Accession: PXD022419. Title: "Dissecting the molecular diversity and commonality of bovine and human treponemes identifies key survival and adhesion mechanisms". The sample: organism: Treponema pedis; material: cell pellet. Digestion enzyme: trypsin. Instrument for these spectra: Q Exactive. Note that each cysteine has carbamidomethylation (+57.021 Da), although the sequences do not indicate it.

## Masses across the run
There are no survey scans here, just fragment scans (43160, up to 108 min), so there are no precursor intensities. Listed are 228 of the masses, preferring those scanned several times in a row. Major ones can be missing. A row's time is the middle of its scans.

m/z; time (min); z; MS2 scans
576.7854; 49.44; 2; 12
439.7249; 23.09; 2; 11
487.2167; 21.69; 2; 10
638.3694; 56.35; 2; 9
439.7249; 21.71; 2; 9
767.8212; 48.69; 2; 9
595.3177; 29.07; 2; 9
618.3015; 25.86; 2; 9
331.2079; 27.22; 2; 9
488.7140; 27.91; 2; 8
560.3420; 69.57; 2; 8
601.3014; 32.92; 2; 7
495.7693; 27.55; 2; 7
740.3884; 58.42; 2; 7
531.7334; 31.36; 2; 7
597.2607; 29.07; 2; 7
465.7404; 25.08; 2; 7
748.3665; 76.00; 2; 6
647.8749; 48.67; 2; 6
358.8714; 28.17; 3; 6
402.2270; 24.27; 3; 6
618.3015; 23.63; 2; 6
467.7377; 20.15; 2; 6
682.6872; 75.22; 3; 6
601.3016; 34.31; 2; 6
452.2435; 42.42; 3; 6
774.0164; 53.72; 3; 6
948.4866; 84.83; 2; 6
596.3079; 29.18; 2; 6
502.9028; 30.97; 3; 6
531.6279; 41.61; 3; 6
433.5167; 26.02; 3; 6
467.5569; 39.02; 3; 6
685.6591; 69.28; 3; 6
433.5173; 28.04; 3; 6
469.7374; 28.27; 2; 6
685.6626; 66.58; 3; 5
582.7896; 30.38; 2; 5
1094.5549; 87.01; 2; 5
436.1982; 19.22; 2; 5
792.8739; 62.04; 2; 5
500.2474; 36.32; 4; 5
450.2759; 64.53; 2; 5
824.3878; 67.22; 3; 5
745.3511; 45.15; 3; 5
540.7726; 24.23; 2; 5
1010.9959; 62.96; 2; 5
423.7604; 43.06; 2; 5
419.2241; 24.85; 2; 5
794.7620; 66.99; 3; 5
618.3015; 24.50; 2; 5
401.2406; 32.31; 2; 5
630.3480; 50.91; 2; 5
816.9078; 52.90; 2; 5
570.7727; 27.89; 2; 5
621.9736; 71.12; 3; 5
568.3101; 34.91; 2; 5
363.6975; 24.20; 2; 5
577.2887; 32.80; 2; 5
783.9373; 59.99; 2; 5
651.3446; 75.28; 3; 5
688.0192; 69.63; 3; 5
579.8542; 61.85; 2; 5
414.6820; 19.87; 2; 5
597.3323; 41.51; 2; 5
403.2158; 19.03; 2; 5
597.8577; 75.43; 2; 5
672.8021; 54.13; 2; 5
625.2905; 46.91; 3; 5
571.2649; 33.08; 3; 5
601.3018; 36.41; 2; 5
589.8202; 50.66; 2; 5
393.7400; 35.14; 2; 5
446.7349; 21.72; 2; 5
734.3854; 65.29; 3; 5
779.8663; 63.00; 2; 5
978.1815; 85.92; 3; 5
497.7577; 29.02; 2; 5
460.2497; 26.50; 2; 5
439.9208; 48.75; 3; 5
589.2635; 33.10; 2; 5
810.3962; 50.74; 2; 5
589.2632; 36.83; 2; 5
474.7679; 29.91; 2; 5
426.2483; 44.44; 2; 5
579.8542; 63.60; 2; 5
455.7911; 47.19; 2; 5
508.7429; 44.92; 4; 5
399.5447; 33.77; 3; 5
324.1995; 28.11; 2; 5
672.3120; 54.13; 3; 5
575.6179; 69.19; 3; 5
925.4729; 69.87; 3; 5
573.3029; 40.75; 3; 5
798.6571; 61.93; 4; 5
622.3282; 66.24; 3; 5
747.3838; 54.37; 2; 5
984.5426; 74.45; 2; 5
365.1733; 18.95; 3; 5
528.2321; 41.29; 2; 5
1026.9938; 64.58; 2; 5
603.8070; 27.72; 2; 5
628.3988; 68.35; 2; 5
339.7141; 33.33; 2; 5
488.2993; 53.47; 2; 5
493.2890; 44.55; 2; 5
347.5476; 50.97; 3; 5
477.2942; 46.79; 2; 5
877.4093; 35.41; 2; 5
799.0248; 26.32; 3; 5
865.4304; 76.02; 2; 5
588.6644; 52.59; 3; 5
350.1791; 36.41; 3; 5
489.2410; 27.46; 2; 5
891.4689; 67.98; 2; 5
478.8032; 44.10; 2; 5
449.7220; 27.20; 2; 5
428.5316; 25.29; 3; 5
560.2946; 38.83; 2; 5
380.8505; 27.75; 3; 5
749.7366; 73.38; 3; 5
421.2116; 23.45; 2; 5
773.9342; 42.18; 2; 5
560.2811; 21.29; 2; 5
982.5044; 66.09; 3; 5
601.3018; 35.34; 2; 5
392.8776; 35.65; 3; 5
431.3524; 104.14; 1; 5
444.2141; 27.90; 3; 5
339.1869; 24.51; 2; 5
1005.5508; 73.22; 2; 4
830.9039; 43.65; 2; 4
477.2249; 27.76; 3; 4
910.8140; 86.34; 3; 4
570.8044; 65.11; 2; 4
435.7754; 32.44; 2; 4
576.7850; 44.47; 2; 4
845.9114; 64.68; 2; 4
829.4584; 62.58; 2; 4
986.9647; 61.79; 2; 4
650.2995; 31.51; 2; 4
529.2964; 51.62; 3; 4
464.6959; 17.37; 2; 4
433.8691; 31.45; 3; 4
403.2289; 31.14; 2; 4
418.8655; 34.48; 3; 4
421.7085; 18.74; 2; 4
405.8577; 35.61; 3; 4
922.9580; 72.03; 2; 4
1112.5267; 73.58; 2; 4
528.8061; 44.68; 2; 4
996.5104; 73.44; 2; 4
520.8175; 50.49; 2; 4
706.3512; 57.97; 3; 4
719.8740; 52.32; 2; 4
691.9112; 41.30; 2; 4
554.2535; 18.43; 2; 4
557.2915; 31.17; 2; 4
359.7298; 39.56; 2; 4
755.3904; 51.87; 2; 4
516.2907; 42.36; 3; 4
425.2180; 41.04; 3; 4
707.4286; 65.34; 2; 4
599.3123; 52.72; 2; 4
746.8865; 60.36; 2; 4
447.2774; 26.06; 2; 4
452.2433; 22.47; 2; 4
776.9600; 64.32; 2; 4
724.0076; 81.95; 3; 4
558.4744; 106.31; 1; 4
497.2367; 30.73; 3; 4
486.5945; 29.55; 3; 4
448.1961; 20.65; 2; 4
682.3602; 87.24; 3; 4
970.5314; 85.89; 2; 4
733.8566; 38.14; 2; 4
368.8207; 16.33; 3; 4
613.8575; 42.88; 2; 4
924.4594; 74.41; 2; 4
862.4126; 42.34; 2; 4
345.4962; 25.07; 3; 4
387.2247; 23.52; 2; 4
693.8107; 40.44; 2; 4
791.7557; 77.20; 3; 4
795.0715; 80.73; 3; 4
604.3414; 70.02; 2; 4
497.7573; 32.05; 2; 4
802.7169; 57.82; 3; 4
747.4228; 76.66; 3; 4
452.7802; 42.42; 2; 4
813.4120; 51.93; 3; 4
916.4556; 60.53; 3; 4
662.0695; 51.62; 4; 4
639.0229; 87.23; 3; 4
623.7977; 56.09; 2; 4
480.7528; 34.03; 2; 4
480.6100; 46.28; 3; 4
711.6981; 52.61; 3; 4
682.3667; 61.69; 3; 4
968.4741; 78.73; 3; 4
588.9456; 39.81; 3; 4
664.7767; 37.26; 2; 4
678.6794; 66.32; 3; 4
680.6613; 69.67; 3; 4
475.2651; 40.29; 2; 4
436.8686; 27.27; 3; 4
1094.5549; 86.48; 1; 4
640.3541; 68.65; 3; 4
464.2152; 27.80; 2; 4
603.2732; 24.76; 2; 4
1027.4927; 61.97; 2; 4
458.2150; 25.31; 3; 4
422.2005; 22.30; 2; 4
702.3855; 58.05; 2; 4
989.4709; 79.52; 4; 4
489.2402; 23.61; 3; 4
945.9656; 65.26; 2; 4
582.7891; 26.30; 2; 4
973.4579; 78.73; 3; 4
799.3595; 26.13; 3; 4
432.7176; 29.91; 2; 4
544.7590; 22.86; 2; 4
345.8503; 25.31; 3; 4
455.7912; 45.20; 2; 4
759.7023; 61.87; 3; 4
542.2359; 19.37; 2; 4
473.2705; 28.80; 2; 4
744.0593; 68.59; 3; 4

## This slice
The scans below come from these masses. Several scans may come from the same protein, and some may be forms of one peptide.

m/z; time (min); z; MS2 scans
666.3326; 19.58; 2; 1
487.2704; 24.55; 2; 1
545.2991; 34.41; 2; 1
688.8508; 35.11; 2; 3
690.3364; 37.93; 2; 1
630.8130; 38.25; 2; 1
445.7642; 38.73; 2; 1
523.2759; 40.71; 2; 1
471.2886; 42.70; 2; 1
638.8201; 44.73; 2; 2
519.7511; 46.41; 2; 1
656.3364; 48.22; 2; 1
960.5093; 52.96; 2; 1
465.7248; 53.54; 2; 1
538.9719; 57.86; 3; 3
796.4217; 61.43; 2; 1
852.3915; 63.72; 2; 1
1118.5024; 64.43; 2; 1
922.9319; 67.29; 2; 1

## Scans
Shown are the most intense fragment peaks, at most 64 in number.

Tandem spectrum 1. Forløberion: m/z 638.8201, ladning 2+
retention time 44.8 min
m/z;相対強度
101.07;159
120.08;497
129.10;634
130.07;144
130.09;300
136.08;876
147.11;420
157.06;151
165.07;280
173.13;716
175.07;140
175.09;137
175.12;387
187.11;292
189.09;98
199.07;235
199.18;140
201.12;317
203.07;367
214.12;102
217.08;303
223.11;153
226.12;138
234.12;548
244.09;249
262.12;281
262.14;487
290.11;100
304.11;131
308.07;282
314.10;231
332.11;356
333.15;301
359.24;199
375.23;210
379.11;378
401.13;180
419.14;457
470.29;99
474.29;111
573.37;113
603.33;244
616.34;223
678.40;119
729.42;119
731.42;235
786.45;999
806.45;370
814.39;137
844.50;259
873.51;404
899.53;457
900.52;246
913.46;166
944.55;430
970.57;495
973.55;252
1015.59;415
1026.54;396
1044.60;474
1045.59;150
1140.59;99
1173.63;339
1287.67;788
Explained peaks:
mz,ion
136.08,immonium Y
175.12,y1
223.11,a2
290.11,b3-H2O
375.23,y6²⁺
678.40,y5
806.45,y7
1026.54,y9
Matches:
- YSGYGAYILNR 90%

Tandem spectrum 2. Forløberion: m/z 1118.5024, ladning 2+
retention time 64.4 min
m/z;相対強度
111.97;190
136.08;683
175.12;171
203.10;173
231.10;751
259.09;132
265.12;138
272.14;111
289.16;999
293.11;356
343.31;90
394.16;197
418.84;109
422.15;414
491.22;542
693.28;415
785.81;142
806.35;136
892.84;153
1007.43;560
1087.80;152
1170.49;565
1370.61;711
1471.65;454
Explained peaks:
mz,ion
136.08,immonium Y
175.12,y1
203.10,a2
231.10,b2
259.09,int. EE
265.12,int. EY-CO
272.14,y2-NH3
289.16,y2
293.11,int. EY
394.16,b3
422.15,int. EYE
491.22,y4
693.28,y6
806.35,y7
1007.43,y9
1170.49,y10
1370.61,y12
1471.65,y13
Matches:
- TEYEELTSLYNSLSDSDNR 99%

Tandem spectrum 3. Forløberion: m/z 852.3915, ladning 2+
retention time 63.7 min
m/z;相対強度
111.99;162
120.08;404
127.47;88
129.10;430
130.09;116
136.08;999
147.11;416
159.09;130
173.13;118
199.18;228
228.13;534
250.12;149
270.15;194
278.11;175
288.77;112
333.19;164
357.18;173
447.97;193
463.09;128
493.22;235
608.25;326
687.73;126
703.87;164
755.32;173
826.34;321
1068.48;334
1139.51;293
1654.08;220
Explained peaks:
mz,ion
120.08,immonium F
129.10,y1-H2O
130.09,y1-NH3
136.08,immonium Y
147.11,y1
159.09,immonium W
228.13,int. LN
250.12,int. NY-CO
270.15,b3-H2O
278.11,int. NY
333.19,y2
493.22,y3
608.25,y4
755.32,y5
1068.48,y8
1139.51,y9
Matches:
- SSLNYAIEAFDCWK 99%

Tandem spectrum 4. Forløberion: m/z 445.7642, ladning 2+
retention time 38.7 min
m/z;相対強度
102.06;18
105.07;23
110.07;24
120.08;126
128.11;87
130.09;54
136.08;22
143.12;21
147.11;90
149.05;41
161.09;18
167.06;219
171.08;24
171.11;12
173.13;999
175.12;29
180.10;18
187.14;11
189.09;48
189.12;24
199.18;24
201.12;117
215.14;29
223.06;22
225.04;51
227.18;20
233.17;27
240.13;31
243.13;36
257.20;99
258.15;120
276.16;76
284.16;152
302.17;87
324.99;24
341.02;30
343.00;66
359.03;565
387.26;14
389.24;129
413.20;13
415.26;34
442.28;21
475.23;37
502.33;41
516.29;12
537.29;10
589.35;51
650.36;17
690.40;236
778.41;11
Explained peaks:
mz,ion
102.06,immonium E
130.09,y1-NH3
147.11,y1
161.09,int. TS-CO
171.08,int. TS-H2O
173.13,a2
187.14,int. IT-CO
189.09,int. TS
199.18,int. IL-CO
201.12,b2
215.14,int. IT
227.18,int. IL
243.13,int. LE
258.15,y2-H2O
276.16,y2
284.16,b3-H2O
302.17,b3
389.24,y3
415.26,int. ITSI
502.33,y4
589.35,y5
690.40,y6
Matches:
- SITSILEK 99%

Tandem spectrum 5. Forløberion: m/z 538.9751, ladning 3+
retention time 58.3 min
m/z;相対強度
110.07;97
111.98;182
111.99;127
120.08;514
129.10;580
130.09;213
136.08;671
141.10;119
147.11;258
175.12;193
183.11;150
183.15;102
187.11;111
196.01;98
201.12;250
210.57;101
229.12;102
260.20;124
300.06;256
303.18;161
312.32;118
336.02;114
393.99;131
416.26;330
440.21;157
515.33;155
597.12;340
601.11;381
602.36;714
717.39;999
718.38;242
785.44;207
Explained peaks:
mz,ion
175.12,y1
303.18,y2
416.26,y3
515.33,y4
602.36,y5
717.39,y6
785.44,b7
Matches:
- IKELDSVIDSVLQR 98%

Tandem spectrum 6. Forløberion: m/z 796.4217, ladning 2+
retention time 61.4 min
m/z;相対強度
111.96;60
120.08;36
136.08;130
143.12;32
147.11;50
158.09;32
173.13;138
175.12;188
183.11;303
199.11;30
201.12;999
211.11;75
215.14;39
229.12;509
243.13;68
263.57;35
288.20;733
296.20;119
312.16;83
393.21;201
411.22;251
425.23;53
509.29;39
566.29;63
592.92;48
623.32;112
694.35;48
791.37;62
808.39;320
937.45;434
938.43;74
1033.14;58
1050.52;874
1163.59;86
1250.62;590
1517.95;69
Explained peaks:
mz,ion
136.08,immonium Y
158.09,y1-NH3
175.12,y1
201.12,a2
211.11,b2-H2O
215.14,int. LE-CO
229.12,b2
243.13,int. LE
288.20,y2
411.22,b4-H2O
566.29,y4
623.32,y5
694.35,y6
791.37,y7-NH3
808.39,y7
937.45,y8
1050.52,y9
1163.59,y10
1250.62,y11
Matches:
- EVISILENAGYDLR 99%

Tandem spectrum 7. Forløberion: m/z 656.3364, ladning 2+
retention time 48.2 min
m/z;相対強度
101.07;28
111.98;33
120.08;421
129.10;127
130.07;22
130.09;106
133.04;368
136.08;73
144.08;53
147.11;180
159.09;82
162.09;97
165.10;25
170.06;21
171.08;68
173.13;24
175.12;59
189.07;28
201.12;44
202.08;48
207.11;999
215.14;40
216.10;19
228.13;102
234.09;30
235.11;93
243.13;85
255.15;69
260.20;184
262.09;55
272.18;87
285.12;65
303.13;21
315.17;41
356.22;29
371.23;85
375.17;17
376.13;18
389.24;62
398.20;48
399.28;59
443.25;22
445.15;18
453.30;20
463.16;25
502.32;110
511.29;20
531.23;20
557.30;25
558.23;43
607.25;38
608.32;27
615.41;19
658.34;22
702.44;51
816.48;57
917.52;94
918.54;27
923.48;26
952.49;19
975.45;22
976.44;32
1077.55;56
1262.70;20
Explained peaks:
mz,ion
120.08,immonium F
129.10,y1-H2O
130.09,y1-NH3
133.04,immonium C(cam)
147.11,y1
173.13,int. SI-CO
201.12,int. SI
202.08,int. NS
207.11,a2
215.14,int. LE-CO
216.10,int. TN
234.09,int. CT-CO
235.11,b2
243.13,int. LE
260.20,y2
262.09,int. CT
285.12,int. TNS-H2O
303.13,int. TNS
315.17,int. NSI
356.22,int. ILE
371.23,y3-H2O
376.13,int. CTN
389.24,y3
443.25,int. SILE
463.16,int. CTNS
502.32,y4
615.41,y5
702.44,y6
816.48,y7
1077.55,y9
Matches:
- SFCTNSILEIK 99%

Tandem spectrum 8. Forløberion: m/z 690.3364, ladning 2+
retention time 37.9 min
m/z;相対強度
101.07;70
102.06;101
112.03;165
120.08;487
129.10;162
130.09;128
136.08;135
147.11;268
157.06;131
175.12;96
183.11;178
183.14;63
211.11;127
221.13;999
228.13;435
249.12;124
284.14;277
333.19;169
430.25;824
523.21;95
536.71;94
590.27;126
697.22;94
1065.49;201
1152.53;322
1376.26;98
Explained peaks:
mz,ion
129.10,y1-H2O
130.09,y1-NH3
147.11,y1
211.11,b2-NH3
228.13,b2
284.14,int. PW
333.19,y2
430.25,y3
590.27,y4
1065.49,y9
1152.53,y10
Matches:
- INSSSSLTCPWK 99%

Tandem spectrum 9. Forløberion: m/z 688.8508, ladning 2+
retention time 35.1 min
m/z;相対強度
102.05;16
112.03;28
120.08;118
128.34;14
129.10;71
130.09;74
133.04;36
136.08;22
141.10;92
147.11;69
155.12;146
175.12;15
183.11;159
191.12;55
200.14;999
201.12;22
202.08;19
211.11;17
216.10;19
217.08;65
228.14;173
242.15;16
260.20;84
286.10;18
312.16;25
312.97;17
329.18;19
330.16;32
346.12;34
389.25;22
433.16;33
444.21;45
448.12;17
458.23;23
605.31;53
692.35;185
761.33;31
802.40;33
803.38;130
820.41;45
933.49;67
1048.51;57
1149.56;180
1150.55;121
Explained peaks:
mz,ion
102.05,immonium E
129.10,y1-H2O
130.09,y1-NH3
147.11,y1
200.14,a2
211.11,b2-NH3
216.10,int. QS
217.08,int. TD
228.14,b2
242.15,int. IQ
260.20,y2
312.16,b3-NH3
329.18,b3
330.16,int. ITD
346.12,int. SEE
389.25,y3
433.16,int. SSEE
444.21,b4
458.23,int. TDIQ
605.31,y5
692.35,y6
802.40,y7-H2O
803.38,y7-NH3
820.41,y7
933.49,y8
1149.56,y10
Matches:
- NITDIQSSEEIK 99%

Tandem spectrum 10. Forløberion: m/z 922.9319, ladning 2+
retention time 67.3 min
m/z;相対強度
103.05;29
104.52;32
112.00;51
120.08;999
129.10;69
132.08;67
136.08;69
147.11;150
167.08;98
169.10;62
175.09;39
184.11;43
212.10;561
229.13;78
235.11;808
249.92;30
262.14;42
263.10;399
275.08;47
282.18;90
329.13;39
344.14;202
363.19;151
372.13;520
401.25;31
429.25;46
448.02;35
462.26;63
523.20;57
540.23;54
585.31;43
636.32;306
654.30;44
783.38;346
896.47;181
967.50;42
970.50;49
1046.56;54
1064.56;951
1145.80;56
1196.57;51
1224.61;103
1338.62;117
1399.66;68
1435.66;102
Explained peaks:
mz,ion
120.08,immonium F
129.10,y1-H2O
147.11,y1
169.10,int. PA
184.11,int. PN-CO
212.10,int. PN
235.11,a2
262.14,y2
263.10,b2
275.08,int. NC
282.18,int. PAL
329.13,int. CPA
363.19,y3
372.13,int. PNC
462.26,y4
636.32,y6
783.38,y7
896.47,y8
967.50,y9
1046.56,y10-H2O
1064.56,y10
1224.61,y11
1338.62,y12
1435.66,y13
Matches:
- DFFPNCPALFSSVTDK 99%

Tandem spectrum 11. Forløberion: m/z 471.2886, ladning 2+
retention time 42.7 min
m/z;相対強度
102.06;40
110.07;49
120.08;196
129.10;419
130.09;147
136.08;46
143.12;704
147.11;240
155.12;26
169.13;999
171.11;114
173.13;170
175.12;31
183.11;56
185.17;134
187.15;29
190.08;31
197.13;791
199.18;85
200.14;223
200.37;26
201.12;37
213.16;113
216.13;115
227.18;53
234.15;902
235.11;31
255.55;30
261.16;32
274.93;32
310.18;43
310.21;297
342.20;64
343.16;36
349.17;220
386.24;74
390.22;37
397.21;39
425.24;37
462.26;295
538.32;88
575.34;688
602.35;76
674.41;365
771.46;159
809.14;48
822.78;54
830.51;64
Explained peaks:
mz,ion
129.10,y1-H2O
130.09,y1-NH3
143.12,a2
147.11,y1
169.13,int. PV-CO
171.11,b2
185.17,int. VI-CO
197.13,int. PV
199.18,int. IL-CO
213.16,int. VI
216.13,y2-H2O
227.18,int. IL
234.15,y2
310.21,int. IPV
342.20,int. ILD
349.17,y3
386.24,y7²⁺
462.26,y4
538.32,int. PVILD
575.34,y5
674.41,y6
771.46,y7
Matches:
- GIPVILDSK 99%

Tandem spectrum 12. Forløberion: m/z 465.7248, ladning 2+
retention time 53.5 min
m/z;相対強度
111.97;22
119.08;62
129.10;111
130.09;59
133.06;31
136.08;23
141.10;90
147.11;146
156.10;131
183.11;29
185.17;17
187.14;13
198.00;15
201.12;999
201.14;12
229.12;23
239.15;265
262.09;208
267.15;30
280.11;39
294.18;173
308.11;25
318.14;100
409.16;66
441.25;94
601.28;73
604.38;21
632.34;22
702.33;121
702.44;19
Explained peaks:
mz,ion
129.10,y1-H2O
130.09,y1-NH3
147.11,y1
201.12,a2
229.12,b2
262.09,int. TC
280.11,int. CF-CO
294.18,y2
308.11,int. CF
409.16,int. TCF
441.25,y3
601.28,y4
702.33,y5
Matches:
- DITCFFK 99%

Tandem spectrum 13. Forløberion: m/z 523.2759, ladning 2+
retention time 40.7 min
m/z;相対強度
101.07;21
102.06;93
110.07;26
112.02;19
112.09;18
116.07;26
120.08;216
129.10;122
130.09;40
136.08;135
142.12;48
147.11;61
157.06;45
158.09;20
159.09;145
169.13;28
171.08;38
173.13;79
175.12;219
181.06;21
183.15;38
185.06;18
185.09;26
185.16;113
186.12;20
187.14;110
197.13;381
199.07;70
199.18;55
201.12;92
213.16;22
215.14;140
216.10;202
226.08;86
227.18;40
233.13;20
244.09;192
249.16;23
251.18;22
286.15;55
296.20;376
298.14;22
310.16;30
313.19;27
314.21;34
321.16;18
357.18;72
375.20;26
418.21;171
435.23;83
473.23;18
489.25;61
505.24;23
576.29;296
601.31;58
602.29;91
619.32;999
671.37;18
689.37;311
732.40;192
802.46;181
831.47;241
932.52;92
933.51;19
Explained peaks:
mz,ion
101.07,immonium Q
102.06,immonium E
112.09,immonium R-NH3
158.09,y1-NH3
159.09,immonium W
175.12,y1
216.10,a2
226.08,b2-H2O
244.09,b2
286.15,y2-NH3
296.20,int. LIS-H2O
314.21,int. LIS
357.18,b3
489.25,y3
576.29,y4
671.37,y5-H2O
689.37,y5
802.46,y6
Matches:
- NELISWQR 99%

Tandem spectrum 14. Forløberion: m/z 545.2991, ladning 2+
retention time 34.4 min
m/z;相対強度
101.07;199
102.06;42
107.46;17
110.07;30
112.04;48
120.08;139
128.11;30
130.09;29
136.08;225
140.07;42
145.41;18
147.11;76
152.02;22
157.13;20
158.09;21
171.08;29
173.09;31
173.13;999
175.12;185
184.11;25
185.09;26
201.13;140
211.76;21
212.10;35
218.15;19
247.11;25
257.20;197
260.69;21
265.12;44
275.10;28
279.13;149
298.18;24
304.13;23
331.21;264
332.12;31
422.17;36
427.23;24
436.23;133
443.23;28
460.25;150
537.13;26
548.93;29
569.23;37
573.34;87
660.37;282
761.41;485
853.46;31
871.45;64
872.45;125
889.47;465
Explained peaks:
mz,ion
102.06,immonium E
158.09,y1-NH3
173.13,a2
175.12,y1
201.13,b2
331.21,y3
436.23,y8-H2O²⁺
443.23,y4-NH3
460.25,y4
573.34,y5
660.37,y6
761.41,y7
871.45,y8-H2O
872.45,y8-NH3
889.47,y8
Matches:
- SIQTSLEGVR 99%

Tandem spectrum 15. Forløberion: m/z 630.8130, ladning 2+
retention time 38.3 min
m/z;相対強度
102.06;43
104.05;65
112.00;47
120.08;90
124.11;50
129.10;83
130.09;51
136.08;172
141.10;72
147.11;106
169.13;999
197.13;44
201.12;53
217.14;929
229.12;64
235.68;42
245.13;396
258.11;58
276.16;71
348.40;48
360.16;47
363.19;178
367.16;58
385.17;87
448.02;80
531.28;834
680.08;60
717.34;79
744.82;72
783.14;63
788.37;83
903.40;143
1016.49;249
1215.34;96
Explained peaks:
mz,ion
102.06,immonium E
104.05,immonium M
129.10,y1-H2O
130.09,y1-NH3
147.11,y1
201.12,int. LD-CO
217.14,a2
229.12,int. LD
245.13,b2
258.11,int. DAA
276.16,y2
363.19,y3
531.28,y5
717.34,y7
903.40,y9
1016.49,y10
Matches:
- LMLDAADPASEK 99%

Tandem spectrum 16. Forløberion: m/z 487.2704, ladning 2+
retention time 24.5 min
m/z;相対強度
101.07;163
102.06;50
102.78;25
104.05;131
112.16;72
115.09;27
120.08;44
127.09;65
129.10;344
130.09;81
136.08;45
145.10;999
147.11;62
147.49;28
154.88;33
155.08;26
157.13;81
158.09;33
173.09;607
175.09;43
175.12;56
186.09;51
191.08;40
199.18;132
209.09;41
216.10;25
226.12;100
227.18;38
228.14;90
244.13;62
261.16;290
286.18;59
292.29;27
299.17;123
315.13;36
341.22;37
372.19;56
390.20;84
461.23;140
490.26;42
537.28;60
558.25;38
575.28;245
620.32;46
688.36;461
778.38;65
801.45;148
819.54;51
Explained peaks:
mz,ion
102.06,immonium E
129.10,y1-H2O
130.09,y1-NH3
145.10,a2
147.11,y1
155.08,b2-H2O
158.09,int. NA-CO
173.09,b2
186.09,int. NA
199.18,int. IL-CO
227.18,int. IL
228.14,int. LN
244.13,y2-NH3
261.16,y2
286.18,b3
299.17,int. LNA
315.13,int. NAE
341.22,int. ILN
372.19,y3-H2O
390.20,y3
461.23,y4
558.25,y5-NH3
575.28,y5
688.36,y6
801.45,y7
Matches:
- TAILNAENK 99%

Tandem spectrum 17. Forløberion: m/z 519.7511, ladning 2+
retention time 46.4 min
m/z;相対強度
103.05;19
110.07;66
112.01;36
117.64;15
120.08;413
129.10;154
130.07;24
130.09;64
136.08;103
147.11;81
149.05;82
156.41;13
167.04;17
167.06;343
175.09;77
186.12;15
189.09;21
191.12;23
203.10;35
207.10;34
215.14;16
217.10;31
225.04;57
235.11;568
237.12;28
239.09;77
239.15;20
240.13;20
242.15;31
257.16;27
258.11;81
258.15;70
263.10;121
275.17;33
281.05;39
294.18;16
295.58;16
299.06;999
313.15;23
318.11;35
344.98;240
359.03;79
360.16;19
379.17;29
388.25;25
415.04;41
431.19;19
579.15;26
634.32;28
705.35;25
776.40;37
Explained peaks:
mz,ion
120.08,immonium F
129.10,y1-H2O
130.09,y1-NH3
147.11,y1
235.11,a2
257.16,y2-H2O
258.11,int. AAN(deam)
258.15,y2-NH3
263.10,b2
275.17,y2
318.11,int. AN(deam)M
360.16,int. N(deam)ML
388.25,y3
431.19,int. AN(deam)ML
634.32,y5
776.40,y7
Matches:
- DFAAN(deam)MLQK 90%

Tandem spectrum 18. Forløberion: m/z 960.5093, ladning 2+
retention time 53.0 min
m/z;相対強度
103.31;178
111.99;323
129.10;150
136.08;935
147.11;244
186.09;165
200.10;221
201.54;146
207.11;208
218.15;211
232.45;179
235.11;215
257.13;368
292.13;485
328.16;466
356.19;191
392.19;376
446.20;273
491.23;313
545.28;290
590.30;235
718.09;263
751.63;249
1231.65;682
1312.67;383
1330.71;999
Explained peaks:
mz,ion
129.10,y1-H2O
136.08,immonium Y
147.11,y1
186.09,int. GAG
200.10,int. AGA
207.11,a2
218.15,y2
235.11,b2
257.13,int. AGAG
292.13,b3
491.23,b6
590.30,b7
1231.65,y13
1330.71,y14
Matches:
- YAGAGAVVGATGTEELAAIAK 90%

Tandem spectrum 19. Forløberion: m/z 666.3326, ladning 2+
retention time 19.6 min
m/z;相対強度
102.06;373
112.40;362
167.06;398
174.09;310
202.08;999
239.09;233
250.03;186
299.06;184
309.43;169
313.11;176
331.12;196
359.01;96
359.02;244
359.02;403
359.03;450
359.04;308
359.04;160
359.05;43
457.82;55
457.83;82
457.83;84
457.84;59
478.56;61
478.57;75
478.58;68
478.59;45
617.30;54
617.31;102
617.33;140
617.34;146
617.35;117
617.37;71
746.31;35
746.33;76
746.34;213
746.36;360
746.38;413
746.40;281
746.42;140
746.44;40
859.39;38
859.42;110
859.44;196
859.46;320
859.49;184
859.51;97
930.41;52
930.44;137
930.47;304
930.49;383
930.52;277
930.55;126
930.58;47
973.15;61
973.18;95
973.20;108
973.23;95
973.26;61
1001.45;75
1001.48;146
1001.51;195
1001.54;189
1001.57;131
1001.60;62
Explained peaks:
mz,ion
102.06,immonium E
174.09,a2
202.08,b2
313.11,b3-H2O
331.12,b3
617.34,y5
746.38,y6
859.46,y7
930.49,y8
1001.54,y9
Matches:
- NSEAAIEEANRK 99%

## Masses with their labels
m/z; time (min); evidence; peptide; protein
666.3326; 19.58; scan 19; NSEAAIEEANRK; Uncharacterized protein (S5ZRC1)
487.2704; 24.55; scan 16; TAILNAENK; Uncharacterized protein (S5ZRC1)
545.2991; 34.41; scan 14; SIQTSLEGVR; Uncharacterized protein (S5ZRX2)
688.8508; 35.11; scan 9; NITDIQSSEEIK; Uncharacterized protein (S5ZRC1)
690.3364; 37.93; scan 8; INSSSSLTCPWK; pyrF
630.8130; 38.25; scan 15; LMLDAADPASEK; Uncharacterized protein (S5ZRC1)
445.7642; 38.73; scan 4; SITSILEK; Uncharacterized protein (S5ZRC1)
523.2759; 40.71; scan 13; NELISWQR; Uncharacterized protein (S5ZRC1)
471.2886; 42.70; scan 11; GIPVILDSK; pyrF
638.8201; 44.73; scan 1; YSGYGAYILNR; pyrF
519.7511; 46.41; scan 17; DFAAN(deam)MLQK; Uncharacterized protein (S5ZRX2)
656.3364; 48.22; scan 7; SFCTNSILEIK; Uncharacterized protein (S5ZRC1)
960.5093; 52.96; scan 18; YAGAGAVVGATGTEELAAIAK; pyrF
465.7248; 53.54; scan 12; DITCFFK; pyrF
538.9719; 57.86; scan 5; IKELDSVIDSVLQR; Uncharacterized protein (S5ZRC1)
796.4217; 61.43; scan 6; EVISILENAGYDLR; pyrF
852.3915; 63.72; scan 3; SSLNYAIEAFDCWK; pyrF
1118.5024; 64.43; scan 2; TEYEELTSLYNSLSDSDNR; Uncharacterized protein (S5ZRC1)
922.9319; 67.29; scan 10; DFFPNCPALFSSVTDK; Uncharacterized protein (S5ZRC1)

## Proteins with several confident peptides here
- Scans 1, 3, 6, 8, 11, 12 and 18: 7 peptides of Orotidine-5'-phosphate decarboxylase (pyrF, S6A4J5, Treponema pedis). These scans cover residues 39-45, 98-106, 113-126, 149-159, 194-214, 238-251 and 255-266 of its 294 residues.
- Scans 2, 4, 5, 7, 9, 10, 13, 15, 16 and 19: 10 peptides of Uncharacterized protein (TPE_2770, S5ZRC1, Treponema pedis). These scans cover residues 24-35, 41-48, 54-64, 105-120, 170-189, 203-221, 256-269, 343-354 and 360-368 of its 397 residues.
- Scans 14 and 17: 2 peptides of Uncharacterized protein (TPE_0304, S5ZRX2, Treponema pedis). These scans cover residues 77-86 and 91-99 of its 212 residues.